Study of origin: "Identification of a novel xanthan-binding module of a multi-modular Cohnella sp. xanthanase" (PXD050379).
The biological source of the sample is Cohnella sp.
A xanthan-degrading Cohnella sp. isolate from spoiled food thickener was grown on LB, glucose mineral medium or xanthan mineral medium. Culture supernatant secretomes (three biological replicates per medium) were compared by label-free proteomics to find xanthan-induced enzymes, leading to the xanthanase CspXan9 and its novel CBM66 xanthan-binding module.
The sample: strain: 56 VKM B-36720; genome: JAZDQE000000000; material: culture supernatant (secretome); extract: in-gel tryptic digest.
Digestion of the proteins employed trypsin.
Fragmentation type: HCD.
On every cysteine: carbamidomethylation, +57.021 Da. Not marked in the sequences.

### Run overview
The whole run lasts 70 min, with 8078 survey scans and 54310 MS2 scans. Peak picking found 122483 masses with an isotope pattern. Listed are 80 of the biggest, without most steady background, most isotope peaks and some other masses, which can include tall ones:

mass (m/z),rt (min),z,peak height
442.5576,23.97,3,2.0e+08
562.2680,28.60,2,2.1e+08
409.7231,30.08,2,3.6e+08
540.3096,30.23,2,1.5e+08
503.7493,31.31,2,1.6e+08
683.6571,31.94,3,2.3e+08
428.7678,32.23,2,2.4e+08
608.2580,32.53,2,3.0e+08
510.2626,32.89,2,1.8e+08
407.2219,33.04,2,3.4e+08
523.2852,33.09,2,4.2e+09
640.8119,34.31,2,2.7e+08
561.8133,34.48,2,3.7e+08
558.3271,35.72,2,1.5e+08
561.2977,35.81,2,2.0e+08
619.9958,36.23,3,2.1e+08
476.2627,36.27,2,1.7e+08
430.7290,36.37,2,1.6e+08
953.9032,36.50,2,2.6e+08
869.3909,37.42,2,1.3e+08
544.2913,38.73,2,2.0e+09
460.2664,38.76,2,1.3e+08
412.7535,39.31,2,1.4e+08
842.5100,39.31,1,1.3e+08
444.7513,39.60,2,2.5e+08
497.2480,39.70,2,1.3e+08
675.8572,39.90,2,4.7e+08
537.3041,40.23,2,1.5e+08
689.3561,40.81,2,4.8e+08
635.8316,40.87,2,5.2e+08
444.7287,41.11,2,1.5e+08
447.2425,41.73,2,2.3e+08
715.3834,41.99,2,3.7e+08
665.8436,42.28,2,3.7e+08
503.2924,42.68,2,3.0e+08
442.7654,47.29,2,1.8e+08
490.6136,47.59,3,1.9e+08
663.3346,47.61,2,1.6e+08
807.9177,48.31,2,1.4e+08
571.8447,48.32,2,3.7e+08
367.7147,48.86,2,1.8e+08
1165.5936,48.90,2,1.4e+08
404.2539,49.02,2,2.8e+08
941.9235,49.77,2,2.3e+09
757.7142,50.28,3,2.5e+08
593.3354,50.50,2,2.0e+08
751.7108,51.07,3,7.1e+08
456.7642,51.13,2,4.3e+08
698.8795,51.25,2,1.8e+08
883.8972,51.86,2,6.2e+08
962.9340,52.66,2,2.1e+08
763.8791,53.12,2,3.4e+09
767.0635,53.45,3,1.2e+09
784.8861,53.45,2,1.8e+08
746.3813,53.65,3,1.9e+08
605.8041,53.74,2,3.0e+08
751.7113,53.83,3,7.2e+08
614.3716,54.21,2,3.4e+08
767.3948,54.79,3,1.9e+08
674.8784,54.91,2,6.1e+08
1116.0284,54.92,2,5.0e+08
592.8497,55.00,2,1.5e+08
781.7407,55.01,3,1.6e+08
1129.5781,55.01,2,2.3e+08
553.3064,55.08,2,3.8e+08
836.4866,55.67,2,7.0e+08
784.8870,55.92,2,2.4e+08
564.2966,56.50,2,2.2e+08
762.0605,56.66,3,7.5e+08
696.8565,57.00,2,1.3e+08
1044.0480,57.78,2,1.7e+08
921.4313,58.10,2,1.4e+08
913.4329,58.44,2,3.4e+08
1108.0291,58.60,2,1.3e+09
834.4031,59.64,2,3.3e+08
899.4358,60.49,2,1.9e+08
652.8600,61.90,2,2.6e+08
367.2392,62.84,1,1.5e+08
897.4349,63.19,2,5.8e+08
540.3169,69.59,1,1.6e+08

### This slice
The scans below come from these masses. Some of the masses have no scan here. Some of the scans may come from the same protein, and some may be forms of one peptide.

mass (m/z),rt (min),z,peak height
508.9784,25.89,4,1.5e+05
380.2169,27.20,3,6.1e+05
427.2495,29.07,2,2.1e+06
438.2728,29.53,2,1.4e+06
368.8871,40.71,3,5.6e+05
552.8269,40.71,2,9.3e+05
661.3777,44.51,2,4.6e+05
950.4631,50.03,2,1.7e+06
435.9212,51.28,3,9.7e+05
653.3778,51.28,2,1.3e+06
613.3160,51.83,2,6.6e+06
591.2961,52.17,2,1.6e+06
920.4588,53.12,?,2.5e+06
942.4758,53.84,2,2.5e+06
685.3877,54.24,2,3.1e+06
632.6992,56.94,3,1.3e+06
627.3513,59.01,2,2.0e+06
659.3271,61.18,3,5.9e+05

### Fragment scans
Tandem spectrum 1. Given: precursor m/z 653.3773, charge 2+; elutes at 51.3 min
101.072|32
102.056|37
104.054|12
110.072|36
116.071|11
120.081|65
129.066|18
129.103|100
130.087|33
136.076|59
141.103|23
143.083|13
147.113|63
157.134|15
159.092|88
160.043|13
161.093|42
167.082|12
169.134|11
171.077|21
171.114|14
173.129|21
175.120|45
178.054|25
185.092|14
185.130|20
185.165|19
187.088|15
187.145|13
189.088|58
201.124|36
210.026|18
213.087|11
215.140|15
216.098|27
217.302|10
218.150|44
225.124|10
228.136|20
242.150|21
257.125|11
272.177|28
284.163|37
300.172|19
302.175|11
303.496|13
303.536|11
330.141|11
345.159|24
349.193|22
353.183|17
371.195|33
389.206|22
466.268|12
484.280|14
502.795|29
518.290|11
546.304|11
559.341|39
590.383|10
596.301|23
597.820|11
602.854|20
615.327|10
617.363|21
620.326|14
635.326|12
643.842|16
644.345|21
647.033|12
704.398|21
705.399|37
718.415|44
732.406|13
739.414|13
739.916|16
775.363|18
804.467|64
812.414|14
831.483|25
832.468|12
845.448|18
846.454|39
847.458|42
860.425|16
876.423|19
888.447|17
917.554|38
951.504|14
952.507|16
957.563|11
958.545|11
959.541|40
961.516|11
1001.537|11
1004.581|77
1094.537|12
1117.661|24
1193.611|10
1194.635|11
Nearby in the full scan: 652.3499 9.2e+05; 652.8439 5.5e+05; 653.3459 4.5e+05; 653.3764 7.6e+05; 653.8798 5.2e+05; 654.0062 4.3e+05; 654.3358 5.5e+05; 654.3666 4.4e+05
Identified fragments: y1 = 147.113, y2 = 218.150, y3 = 349.193, y6 = 705.399, y7 = 804.467, y8 = 917.554, y9 = 1004.581, y9++ = 502.795, y10 = 1117.661, y10++ = 559.341, y11++ = 602.854, b2 = 189.088, b3 = 302.175, b4 = 389.206, b9 = 957.563, y1-H2O = 129.103, y1-NH3 = 130.087, y2-NH3 = 201.124, b2-H2O = 171.077, b3-H2O = 284.163, b4-H2O = 371.195, b5-H2O = 484.280, a2 = 161.093, immonium M = 104.054
ID: TSLSLVDKIMAK
Assignment confidence: almost certain

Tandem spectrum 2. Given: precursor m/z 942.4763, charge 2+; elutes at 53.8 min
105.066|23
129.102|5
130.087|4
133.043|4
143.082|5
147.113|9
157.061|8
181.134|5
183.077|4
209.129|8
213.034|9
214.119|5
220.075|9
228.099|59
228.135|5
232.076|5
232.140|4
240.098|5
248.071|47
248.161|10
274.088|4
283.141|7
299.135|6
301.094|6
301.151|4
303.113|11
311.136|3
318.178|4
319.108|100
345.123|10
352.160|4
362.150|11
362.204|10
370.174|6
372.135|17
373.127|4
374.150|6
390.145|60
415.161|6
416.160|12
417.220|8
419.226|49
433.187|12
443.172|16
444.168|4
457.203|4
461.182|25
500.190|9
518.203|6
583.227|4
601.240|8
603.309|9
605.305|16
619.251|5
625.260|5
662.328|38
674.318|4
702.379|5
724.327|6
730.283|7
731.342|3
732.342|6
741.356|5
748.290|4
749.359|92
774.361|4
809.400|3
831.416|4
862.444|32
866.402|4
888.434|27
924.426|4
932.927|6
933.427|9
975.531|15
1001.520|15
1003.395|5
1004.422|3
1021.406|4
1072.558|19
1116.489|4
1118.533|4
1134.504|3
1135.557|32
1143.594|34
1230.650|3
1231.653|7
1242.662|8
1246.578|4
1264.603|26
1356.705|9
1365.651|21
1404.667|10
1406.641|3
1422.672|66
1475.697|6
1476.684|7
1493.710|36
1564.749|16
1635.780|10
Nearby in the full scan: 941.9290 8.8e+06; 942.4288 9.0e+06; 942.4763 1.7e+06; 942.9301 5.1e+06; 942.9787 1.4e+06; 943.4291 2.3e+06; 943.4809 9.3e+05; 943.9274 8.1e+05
Identified fragments: y2 = 232.140, y5 = 417.220, y8 = 831.416, y9 = 888.434, y10 = 1001.520, y11 = 1072.558, y12 = 1143.594, y13 = 1242.662, y14 = 1356.705, b2 = 228.135, b4 = 457.203, b7 = 741.356, b6-NH3 = 625.260, b7-NH3 = 724.327, b9-NH3 = 866.402, b16-NH3 = 1564.749, b17-NH3 = 1635.780
ID: INNDANVAALGEVWGGAGR
Assignment confidence: almost certain
Likely also present: SCAAAGTECLISGWGNTK (2+, m/z 941.93): y1 = 147.113, b2 = 248.071, y2 = 248.161, b3 = 319.108, y3 = 362.204, b4 = 390.145, y4 = 419.226, b5 = 461.182, b6 = 518.203, y5 = 605.305, b7 = 619.251, y6 = 662.328, b8 = 748.290, y7 = 749.359, y8 = 862.444, y9 = 975.531, b10 = 1021.406, y10 = 1135.557, y11 = 1264.603, y12 = 1365.651, y13 = 1422.672, y14 = 1493.710

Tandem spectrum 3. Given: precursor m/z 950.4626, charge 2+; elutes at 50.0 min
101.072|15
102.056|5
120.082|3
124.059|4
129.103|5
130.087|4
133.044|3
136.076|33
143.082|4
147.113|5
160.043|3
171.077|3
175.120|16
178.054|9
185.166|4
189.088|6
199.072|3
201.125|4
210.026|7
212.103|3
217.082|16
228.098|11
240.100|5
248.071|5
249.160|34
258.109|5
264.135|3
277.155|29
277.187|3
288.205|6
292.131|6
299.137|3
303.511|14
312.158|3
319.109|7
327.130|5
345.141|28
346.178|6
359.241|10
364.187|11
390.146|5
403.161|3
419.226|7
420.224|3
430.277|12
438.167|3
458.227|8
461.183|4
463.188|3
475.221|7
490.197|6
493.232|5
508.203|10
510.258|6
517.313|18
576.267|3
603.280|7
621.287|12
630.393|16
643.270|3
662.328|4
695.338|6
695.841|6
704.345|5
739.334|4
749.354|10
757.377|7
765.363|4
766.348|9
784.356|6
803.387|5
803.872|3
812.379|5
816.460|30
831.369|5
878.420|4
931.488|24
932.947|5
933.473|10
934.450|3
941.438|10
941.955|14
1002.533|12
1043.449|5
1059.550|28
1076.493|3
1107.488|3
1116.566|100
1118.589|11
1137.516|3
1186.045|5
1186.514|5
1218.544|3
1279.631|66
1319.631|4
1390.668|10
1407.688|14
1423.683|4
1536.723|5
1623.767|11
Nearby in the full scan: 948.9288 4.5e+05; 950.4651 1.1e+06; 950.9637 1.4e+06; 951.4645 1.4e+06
Identified fragments: y1 = 175.120, y2 = 288.205, y3 = 359.241, y4 = 430.277, y5 = 517.313, y6 = 630.393, y8 = 816.460, y9 = 931.488, y10 = 1002.533, y11 = 1059.550, y12 = 1116.566, y13 = 1279.631, y14 = 1407.688, y14++ = 704.345, y15 = 1536.723, y16 = 1623.767, y16++ = 812.379, b2 = 277.155, b3 = 364.187, b4 = 493.232, b5 = 621.287, b6 = 784.356, y14-NH3 = 1390.668, y14-H2O++ = 695.338, y14-NH3++ = 695.841, y16-H2O++ = 803.387, y16-NH3++ = 803.872, b3-H2O = 346.178, b4-H2O = 475.221, b5-H2O = 603.280, b6-H2O = 766.348, a2 = 249.160, precursor-NH3++ = 941.955, int(AA) = 143.082, int(SE-CO) = 189.088, int(SE-H2O) = 199.072, int(LS) = 201.125, int(SE) = 217.082, int(EQ-H2O) = 240.100, int(EQ) = 258.109, int(QY-CO) = 264.135, int(QY) = 292.131, int(SEQ-H2O) = 327.130, int(SEQ) = 345.141, int(LSEQ) = 458.227, int(SEQY) = 508.203, immonium Q = 101.072, immonium E = 102.056, immonium Y = 136.076
ID: YLSEQYGGADGELSAALR
Assignment confidence: almost certain

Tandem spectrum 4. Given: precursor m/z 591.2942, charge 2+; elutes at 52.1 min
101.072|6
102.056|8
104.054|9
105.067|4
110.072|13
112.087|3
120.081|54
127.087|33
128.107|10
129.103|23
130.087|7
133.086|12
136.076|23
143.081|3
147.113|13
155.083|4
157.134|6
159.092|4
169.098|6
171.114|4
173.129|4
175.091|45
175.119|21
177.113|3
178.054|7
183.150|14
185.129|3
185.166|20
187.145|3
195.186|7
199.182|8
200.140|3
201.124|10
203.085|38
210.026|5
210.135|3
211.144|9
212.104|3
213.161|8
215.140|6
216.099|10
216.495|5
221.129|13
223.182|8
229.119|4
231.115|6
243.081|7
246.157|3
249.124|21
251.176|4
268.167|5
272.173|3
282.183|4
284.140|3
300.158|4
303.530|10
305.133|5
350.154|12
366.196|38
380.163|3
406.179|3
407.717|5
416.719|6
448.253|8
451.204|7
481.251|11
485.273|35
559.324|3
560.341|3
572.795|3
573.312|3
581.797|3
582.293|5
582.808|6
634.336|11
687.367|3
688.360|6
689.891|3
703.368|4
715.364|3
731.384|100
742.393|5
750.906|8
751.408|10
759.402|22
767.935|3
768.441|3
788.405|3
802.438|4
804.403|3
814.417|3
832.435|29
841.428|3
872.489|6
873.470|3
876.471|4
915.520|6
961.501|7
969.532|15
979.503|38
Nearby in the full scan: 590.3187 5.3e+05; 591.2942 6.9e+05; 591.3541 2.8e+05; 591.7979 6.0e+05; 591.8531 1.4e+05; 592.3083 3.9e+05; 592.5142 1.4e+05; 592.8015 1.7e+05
Identified fragments: y1 = 175.119, y2 = 246.157, y4 = 448.253, y5 = 634.336, y6 = 731.384, y6++ = 366.196, y7 = 832.435, y7++ = 416.719, y8 = 979.503, b2 = 203.085, b3 = 350.154, b4 = 451.204, y7-H2O = 814.417, y7-H2O++ = 407.717, y8-H2O = 961.501, y8-H2O++ = 481.251, a2 = 175.091, precursor-H2O++ = 582.293, int(FT-CO) = 221.129, int(FT-H2O) = 231.115, int(FT) = 249.124, int(PW) = 284.140, int(MFT) = 380.163, immonium M = 104.054, immonium R-NH3 = 112.087, immonium F = 120.081, immonium W = 159.092
ID: AMFTPWTTAR
Assignment confidence: almost certain

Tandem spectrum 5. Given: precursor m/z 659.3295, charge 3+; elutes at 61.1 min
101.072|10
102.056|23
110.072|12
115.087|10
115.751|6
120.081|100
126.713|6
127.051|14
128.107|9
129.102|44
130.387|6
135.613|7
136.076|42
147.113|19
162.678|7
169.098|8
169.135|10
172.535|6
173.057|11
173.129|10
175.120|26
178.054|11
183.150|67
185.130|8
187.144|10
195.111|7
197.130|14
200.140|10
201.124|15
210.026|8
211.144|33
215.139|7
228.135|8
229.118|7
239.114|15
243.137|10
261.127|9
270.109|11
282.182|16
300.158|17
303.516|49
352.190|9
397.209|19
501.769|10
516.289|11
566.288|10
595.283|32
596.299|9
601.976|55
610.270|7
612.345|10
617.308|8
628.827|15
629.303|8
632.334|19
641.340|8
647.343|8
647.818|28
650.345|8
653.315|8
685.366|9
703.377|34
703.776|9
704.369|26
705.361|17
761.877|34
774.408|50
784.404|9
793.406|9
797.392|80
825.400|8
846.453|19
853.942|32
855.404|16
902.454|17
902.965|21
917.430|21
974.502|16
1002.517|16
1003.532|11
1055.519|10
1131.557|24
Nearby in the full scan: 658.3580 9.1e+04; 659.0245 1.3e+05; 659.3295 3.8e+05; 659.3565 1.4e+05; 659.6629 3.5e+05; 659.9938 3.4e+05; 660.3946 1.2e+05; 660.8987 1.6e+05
Identified fragments: y1 = 175.120, y5 = 632.334, y6 = 703.377, y6++ = 352.190, y7 = 774.408, y9 = 1002.517, y9++ = 501.769, y10 = 1131.557, y10++ = 566.288, y11++ = 647.818, y12++ = 704.369, y13++ = 761.877, y14++ = 797.392, y15++ = 853.942, y16++ = 902.454, y16+++ = 601.976, b2 = 173.057, b3 = 270.109, y6-H2O = 685.366, precursor-H2O+++ = 653.315, int(PIA) = 282.182, int(IAD) = 300.158, int(DPIA) = 397.209, immonium E = 102.056, immonium Y = 136.076
ID: GDPIADLYEDIAAEEKAR
Assignment confidence: almost certain

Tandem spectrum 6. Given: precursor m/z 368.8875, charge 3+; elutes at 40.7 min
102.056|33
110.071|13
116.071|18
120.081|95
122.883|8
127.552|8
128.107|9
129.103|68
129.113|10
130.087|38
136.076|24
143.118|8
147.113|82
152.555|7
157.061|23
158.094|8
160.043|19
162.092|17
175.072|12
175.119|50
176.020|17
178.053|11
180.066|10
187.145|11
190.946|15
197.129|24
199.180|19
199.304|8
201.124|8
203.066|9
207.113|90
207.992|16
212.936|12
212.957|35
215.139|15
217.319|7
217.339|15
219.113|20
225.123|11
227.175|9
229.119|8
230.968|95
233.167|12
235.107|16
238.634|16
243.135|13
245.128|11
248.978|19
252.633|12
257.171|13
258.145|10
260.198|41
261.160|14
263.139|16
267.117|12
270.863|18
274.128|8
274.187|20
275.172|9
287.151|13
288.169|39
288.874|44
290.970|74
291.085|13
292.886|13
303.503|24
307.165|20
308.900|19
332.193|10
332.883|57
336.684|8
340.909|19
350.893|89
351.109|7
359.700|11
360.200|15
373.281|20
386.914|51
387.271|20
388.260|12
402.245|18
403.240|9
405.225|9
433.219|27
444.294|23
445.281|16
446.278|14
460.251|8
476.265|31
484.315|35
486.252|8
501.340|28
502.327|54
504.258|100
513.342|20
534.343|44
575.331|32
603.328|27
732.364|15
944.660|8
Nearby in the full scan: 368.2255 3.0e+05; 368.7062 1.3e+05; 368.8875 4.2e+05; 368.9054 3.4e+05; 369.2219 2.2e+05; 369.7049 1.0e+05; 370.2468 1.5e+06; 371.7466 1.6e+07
Identified fragments: y1 = 147.113, y2 = 260.198, y3 = 373.281, y3++ = 187.145, y4 = 502.327, b3 = 433.219, b4 = 504.258, b4++ = 252.633, b5 = 603.328, b6 = 732.364, y1-H2O = 129.103, y1-NH3 = 130.087, y4-H2O = 484.315, b2-NH3 = 287.151, b4-H2O = 486.252, a3 = 405.225, a4 = 476.265, a5 = 575.331, immonium E = 102.056, immonium F = 120.081, immonium R = 129.113
ID: FREAVEIIK
Assignment confidence: almost certain

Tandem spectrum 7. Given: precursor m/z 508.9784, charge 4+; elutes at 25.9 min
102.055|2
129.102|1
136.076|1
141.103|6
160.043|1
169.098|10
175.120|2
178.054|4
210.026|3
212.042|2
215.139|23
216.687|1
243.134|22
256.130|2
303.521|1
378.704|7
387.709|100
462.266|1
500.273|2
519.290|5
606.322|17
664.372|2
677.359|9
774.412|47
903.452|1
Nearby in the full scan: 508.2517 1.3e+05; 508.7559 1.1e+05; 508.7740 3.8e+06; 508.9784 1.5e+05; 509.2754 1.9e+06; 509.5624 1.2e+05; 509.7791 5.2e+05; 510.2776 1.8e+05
Identified fragments: none
ID: not identified

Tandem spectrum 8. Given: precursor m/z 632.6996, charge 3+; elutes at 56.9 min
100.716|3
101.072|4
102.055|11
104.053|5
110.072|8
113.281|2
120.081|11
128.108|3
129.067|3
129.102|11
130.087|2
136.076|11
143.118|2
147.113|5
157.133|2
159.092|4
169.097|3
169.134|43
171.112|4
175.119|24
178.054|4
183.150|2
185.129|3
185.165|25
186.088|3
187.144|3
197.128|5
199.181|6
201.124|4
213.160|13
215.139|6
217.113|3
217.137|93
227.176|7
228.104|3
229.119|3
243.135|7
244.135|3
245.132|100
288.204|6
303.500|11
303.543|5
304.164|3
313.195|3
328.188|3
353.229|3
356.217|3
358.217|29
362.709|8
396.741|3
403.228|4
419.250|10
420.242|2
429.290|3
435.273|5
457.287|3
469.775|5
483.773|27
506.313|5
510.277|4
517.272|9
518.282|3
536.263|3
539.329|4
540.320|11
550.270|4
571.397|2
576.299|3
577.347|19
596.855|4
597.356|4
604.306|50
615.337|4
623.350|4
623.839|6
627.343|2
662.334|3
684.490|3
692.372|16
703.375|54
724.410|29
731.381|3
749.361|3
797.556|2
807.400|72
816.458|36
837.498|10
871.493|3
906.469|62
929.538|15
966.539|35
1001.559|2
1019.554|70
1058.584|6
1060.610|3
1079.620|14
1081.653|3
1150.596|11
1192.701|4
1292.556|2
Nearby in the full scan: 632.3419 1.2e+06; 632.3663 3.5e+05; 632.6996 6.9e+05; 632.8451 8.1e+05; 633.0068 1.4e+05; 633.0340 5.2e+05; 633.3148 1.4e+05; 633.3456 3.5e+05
Identified fragments: y1 = 175.119, y2 = 304.164, y3 = 403.228, y4 = 517.272, y5 = 604.306, y6 = 703.375, y7 = 816.458, y8 = 929.538, y9 = 1058.584, b3 = 353.229, b5 = 539.329, b7 = 724.410, b7++ = 362.709, b8 = 837.498, b8++ = 419.250, b9 = 966.539, b9++ = 483.773, b10 = 1079.620, b10++ = 540.320, b11 = 1192.701, b11++ = 596.855, int(LEI) = 356.217, immonium Q = 101.072, immonium E = 102.055, b11++ 13C = 597.356
ID: RPVSVGQLEILVSNVER isolated at M+1
Assignment confidence: almost certain

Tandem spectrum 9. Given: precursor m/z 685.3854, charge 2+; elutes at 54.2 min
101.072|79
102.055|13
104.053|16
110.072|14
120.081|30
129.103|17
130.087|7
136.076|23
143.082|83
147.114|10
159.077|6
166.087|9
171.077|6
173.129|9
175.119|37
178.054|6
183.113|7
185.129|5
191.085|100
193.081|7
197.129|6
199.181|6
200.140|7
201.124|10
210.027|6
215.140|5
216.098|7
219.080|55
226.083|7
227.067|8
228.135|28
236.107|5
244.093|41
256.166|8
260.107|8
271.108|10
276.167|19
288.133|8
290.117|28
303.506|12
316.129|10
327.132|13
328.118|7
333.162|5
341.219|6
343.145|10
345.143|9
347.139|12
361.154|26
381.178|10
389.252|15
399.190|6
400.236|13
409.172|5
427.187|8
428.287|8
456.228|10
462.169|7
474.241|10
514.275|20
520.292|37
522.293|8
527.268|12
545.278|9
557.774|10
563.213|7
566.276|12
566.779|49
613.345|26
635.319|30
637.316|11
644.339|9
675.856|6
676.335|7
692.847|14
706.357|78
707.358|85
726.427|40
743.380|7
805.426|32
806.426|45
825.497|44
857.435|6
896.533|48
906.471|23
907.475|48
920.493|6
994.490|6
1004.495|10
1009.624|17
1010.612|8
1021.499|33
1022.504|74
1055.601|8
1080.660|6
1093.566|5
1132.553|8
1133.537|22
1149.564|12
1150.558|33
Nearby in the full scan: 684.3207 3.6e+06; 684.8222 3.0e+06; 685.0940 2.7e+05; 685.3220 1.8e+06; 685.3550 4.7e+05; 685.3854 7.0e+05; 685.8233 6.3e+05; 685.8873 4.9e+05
Identified fragments: y1 = 175.119, y3 = 400.236, y4 = 514.275, y5 = 613.345, y6 = 726.427, y7 = 825.497, y8 = 896.533, y9 = 1009.624, y10 = 1080.660, b2 = 219.080, b3 = 290.117, b4 = 361.154, b5 = 474.241, b6 = 545.278, b7 = 644.339, b4-H2O = 343.145, b5-H2O = 456.228, b6-H2O = 527.268, a2 = 191.085, a4 = 333.162, int(AAL) = 256.166, immonium Q = 101.072, immonium M = 104.053
ID: SMAALAVIVNPQR
Assignment confidence: almost certain

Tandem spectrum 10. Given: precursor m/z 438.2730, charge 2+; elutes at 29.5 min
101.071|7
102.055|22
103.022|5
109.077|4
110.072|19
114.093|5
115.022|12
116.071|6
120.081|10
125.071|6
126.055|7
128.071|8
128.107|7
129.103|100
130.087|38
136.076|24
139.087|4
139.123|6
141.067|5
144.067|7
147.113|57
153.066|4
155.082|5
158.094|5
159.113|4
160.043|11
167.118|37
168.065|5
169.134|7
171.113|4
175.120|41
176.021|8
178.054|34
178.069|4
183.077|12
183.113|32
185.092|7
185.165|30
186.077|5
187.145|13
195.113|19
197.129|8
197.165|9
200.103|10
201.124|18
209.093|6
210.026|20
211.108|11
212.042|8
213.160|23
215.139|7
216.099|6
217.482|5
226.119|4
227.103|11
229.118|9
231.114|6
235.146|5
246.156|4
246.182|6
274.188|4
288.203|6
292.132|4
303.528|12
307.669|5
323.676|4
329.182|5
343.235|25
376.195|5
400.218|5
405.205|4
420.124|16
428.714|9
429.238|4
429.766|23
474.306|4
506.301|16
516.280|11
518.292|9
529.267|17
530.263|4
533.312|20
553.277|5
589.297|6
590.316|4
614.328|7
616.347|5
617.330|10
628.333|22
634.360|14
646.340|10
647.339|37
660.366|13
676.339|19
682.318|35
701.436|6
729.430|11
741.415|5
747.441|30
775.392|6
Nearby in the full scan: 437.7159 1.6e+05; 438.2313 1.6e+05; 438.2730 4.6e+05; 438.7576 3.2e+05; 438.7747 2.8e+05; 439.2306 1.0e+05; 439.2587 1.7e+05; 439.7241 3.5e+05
Identified fragments: y1 = 147.113, y2 = 246.182, y3 = 343.235, y4 = 506.301, y5 = 634.360, y6 = 747.441, b4 = 533.312, b6 = 729.430, y1-H2O = 129.103, y1-NH3 = 130.087, y5-NH3 = 617.330, b4-NH3 = 516.280, a6 = 701.436, precursor-NH3++ = 429.766, immonium Q = 101.071, immonium Y = 136.076
ID: KLQYPVK
Assignment confidence: almost certain

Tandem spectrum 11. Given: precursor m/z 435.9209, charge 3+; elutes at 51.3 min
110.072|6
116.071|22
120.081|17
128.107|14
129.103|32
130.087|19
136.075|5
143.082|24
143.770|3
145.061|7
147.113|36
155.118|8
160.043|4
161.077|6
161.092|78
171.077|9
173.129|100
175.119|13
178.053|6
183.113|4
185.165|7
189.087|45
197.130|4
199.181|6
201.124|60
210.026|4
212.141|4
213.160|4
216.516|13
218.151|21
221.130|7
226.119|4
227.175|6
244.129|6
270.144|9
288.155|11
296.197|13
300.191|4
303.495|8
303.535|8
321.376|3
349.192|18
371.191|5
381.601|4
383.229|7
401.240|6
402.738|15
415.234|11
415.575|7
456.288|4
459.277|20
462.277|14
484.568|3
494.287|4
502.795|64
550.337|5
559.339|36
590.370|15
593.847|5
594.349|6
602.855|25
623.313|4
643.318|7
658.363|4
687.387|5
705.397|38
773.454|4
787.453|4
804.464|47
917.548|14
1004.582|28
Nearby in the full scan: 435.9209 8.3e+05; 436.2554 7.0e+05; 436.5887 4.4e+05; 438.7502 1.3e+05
The same neutral mass as scan 1, in a different charge state and at about the same time. The peaks in common include that scan's y3, y6, y7, y8, y9, y9++, y10++ and y11++.
Identified fragments: y1 = 147.113, y2 = 218.151, y3 = 349.192, y4 = 462.277, y5 = 590.370, y6 = 705.397, y7 = 804.464, y7++ = 402.738, y8 = 917.548, y8++ = 459.277, y9 = 1004.582, y9++ = 502.795, y10++ = 559.339, y11++ = 602.855, b2 = 189.087, y1-H2O = 129.103, y1-NH3 = 130.087, y2-NH3 = 201.124, y6-H2O = 687.387, y7-NH3 = 787.453, y9-NH3++ = 494.287, y10-H2O++ = 550.337, y11-H2O++ = 593.847, y11-NH3++ = 594.349, b2-H2O = 171.077, b4-H2O = 371.191, a2 = 161.092, int(LV-CO) = 185.165, int(LV) = 213.160, int(DK) = 244.129, int(SLS-H2O) = 270.144, int(SLS) = 288.155, int(SLV) = 300.191, int(SLSL) = 401.240
ID: TSLSLVDKIMAK
Assignment confidence: almost certain

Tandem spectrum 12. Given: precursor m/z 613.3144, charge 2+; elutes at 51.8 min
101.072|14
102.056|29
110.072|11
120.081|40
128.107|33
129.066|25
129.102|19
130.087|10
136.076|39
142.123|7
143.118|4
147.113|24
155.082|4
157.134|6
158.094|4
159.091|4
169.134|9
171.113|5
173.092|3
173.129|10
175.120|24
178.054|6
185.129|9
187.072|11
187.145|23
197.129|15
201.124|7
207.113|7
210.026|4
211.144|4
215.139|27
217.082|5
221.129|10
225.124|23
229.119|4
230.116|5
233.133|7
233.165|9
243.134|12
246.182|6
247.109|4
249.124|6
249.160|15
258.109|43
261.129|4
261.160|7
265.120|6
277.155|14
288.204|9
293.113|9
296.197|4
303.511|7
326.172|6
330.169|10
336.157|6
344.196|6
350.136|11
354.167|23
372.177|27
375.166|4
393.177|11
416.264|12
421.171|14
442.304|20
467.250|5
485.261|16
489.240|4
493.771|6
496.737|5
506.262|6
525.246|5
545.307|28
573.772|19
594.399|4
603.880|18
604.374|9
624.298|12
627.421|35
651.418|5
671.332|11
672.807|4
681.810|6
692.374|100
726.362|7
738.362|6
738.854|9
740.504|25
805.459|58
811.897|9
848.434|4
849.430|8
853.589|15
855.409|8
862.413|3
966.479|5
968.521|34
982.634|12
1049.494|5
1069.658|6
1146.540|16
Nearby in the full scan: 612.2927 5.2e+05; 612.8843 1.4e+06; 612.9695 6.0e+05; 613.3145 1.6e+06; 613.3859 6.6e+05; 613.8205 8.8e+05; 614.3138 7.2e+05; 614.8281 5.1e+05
Identified fragments: y1 = 175.120, y2 = 288.204, y3 = 416.264, y4 = 545.307, y5 = 692.374, y6 = 805.459, y7 = 968.521, b2 = 129.066, b3 = 258.109, b4 = 421.171, y1-NH3 = 158.094, a2 = 101.072, a3 = 230.116, a4 = 393.177, int(GEY) = 350.136, immonium E = 102.056, immonium F = 120.081, immonium Y = 136.076
ID: AGEYLFEQIR
Assignment confidence: almost certain
Likely also present: ITFLDTPGHEAFTTMR (3+, m/z 612.97): b2 = 215.139, y6 = 726.362, y7 = 855.409, y9 = 1049.494, y10 = 1146.540

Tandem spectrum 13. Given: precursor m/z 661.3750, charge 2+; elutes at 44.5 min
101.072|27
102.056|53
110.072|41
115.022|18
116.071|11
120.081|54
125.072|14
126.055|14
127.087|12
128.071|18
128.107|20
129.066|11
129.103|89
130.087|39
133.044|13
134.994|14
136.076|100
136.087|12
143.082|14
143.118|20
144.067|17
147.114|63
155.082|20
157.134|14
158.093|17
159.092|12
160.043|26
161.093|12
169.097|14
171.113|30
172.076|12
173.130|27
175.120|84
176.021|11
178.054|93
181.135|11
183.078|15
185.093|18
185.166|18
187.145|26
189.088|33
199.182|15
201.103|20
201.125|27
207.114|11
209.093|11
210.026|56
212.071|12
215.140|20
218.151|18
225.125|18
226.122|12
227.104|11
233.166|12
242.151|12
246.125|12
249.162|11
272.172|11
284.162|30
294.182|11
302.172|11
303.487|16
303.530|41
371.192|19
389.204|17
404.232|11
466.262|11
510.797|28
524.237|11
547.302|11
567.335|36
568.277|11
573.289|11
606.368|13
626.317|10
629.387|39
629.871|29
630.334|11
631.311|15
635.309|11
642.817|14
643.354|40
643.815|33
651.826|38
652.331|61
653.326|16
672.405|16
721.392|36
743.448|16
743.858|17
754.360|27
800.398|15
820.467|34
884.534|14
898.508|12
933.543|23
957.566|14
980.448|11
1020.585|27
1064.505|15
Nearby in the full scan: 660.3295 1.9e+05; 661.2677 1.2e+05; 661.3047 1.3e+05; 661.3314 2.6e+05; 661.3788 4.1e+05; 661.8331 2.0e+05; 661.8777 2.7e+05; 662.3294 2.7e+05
Relative to scan 11, the neutral mass is about 15.99 Da heavier. Shared peaks include scan 11's b2, y1 and y2. Shifted by that mass: scan 11's y5 to 606.368, y6 to 721.392, y7 to 820.467, y8 to 933.543, y9 to 1020.585.
Identified fragments: y1 = 147.114, y2 = 218.151, y5 = 606.368, y6 = 721.392, y7 = 820.467, y8 = 933.543, y9 = 1020.585, y9++ = 510.797, y10++ = 567.335, b2 = 189.088, b3 = 302.172, b4 = 389.204, b9 = 957.566, y1-H2O = 129.103, y1-NH3 = 130.087, y2-NH3 = 201.125, b3-H2O = 284.162, b4-H2O = 371.192, a2 = 161.093
ID: TSLSLVDKIM(+15.99)AK
Assignment confidence: almost certain

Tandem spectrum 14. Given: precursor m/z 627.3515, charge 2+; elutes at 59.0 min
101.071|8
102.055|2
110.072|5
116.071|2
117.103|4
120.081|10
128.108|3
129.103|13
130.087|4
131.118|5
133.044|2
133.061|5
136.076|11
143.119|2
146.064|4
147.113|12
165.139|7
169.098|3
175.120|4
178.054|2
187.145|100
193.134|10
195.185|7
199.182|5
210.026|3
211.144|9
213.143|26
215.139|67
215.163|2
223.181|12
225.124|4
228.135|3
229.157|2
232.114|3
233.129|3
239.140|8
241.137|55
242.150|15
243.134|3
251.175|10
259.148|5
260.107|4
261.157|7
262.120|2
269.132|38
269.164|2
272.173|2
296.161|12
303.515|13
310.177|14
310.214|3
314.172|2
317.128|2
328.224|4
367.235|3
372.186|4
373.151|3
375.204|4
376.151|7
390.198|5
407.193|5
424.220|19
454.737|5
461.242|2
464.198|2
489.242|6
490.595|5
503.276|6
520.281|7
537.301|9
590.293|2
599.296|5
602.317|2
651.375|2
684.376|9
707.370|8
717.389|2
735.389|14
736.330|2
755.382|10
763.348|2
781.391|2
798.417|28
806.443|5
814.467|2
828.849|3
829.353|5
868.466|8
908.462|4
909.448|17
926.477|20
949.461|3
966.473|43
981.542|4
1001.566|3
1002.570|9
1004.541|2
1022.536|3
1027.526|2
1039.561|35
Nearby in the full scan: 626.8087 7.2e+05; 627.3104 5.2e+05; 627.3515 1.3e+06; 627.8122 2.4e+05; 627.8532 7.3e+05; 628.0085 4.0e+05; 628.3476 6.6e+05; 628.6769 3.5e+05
Identified fragments: y1 = 147.113, y2 = 310.177, y3 = 424.220, y4 = 537.301, y5 = 684.376, y6 = 798.417, y7 = 926.477, y8 = 1039.561, y8++ = 520.281, b2 = 215.139, b3 = 328.224, b6 = 717.389, y1-H2O = 129.103, y1-NH3 = 130.087, y3-NH3 = 407.193, y6-NH3 = 781.391, y7-NH3 = 909.448, y8-NH3 = 1022.536, b3-H2O = 310.214, a2 = 187.145, int(LN) = 228.135, int(LQ) = 242.150, int(NF) = 262.120, int(NFL) = 375.204, immonium Q = 101.071, immonium F = 120.081, immonium Y = 136.076
ID: TLLQNFLNYK
Assignment confidence: almost certain

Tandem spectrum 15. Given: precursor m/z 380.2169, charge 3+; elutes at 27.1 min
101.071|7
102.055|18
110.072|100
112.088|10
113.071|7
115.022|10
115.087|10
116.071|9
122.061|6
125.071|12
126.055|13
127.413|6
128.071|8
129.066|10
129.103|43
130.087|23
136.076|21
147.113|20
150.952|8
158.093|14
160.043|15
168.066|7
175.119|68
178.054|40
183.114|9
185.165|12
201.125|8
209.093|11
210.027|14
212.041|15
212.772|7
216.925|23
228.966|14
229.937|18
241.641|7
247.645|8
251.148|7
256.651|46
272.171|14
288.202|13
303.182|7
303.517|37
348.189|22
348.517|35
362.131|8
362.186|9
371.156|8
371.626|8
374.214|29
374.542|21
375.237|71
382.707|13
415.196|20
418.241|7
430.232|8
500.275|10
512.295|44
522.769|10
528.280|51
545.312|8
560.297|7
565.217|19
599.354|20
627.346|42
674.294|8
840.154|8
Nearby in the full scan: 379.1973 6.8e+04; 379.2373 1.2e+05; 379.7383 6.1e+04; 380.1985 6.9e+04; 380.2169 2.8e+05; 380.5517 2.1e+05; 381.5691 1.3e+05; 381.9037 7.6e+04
Identified fragments: y1 = 175.119, y2 = 288.202, y3 = 375.237, y4 = 512.295, y4++ = 256.651, b3 = 415.196, b4 = 528.280, b5 = 627.346, b6++ = 382.707, y1-NH3 = 158.093, y4-H2O++ = 247.645, y7-H2O++ = 418.241, a1 = 102.055, a5 = 599.354, precursor-H2O+++ = 374.214, precursor-NH3+++ = 374.542, int(SL-H2O) = 183.114, int(SL) = 201.125, immonium H = 110.072, immonium R-NH3 = 112.088
ID: EREIVHSLR
Assignment confidence: highly likely

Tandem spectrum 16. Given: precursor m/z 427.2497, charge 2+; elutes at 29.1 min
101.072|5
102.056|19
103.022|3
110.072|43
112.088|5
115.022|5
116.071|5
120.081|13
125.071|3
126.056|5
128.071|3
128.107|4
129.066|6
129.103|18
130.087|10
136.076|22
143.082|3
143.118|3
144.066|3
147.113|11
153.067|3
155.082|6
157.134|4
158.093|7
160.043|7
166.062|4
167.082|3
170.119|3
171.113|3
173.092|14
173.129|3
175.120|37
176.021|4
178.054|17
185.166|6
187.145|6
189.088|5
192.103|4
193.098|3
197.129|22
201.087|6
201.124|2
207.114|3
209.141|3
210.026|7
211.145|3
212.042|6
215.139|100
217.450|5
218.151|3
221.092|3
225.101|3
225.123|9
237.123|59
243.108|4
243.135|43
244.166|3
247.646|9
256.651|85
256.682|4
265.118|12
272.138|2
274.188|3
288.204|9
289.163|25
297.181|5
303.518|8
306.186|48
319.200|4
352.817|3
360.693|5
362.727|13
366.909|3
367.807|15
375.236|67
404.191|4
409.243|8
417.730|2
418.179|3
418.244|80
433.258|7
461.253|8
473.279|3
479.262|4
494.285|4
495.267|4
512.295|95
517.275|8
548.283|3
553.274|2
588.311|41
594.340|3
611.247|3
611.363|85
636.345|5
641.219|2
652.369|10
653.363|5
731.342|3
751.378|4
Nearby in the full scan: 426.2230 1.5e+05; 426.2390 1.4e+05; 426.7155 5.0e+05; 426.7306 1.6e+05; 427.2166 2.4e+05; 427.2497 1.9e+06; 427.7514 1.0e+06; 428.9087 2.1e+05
Compared with scan 15, this peptide measures about 285.14 Da lighter. Recurring here: that scan's y1, y2, y3, y4 and y4++. Moved by the same mass: that scan's b4 to 243.135 (b2 here).
Identified fragments: y1 = 175.120, y2 = 288.204, y3 = 375.236, y4 = 512.295, y4++ = 256.651, y5 = 611.363, y5++ = 306.186, y6++ = 362.727, b2 = 243.135, b4 = 479.262, y1-NH3 = 158.093, y4-H2O = 494.285, y4-NH3 = 495.267, y4-H2O++ = 247.646, y5-NH3 = 594.340, y5-H2O++ = 297.181, b2-H2O = 225.123, b4-H2O = 461.253, b5-H2O = 548.283, a1 = 102.056, a2 = 215.139, precursor-H2O++ = 418.244, int(SL-CO) = 173.129, int(SL) = 201.124, immonium H = 110.072, immonium R-NH3 = 112.088
ID: EIVHSLR
Assignment confidence: highly likely

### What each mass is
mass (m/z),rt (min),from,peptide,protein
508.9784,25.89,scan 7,not assigned,-
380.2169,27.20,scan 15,EREIVHSLR,a variant or close relative of Manganese catalase family protein (A0ABT6TG38)
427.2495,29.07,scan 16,EIVHSLR,a variant or close relative of Manganese catalase family protein (A0ABT6TG38)
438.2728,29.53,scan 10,KLQYPVK,Manganese catalase family protein (A0ABT6TG38)
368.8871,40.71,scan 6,FREAVEIIK,Manganese catalase family protein (A0ABT6TG38)
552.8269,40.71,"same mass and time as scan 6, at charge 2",FREAVEIIK,Manganese catalase family protein (A0ABT6TG38)
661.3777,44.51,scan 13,TSLSLVDKIM(+15.99)AK,Glucokinase (A0ABT6TPN1)
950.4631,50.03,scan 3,YLSEQYGGADGELSAALR,Manganese catalase family protein (A0ABT6TG38)
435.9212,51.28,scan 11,TSLSLVDKIMAK,Glucokinase (A0ABT6TPN1)
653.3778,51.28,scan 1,TSLSLVDKIMAK,Glucokinase (A0ABT6TPN1)
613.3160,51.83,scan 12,AGEYLFEQIR,Glucokinase (A0ABT6TPN1)
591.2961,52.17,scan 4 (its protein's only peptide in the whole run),AMFTPWTTAR,TIM barrel protein (A0ABT6TGU1) (rests on one peptide)
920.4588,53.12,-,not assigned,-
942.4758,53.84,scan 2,INNDANVAALGEVWGGAGR,Glucokinase (A0ABT6TPN1)
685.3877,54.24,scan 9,SMAALAVIVNPQR,Glucokinase (A0ABT6TPN1)
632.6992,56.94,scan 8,RPVSVGQLEILVSNVER isolated at M+1,nrdR
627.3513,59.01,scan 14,TLLQNFLNYK,pabA
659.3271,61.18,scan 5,GDPIADLYEDIAAEEKAR,Manganese catalase family protein (A0ABT6TG38)

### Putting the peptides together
- Scans 1, 2, 9, 11, 12 and 13: 4 peptides of Glucokinase (KB449_27960, A0ABT6TPN1, Cohnella hashimotonis). These scans cover residues 111-129, 209-220, 247-259 and 269-278 of its 316 residues.
- Scans 3, 5, 6, 10, 15 and 16: 6 peptides of Manganese catalase family protein (KB449_07490, A0ABT6TG38, Cohnella hashimotonis) or of its close relatives.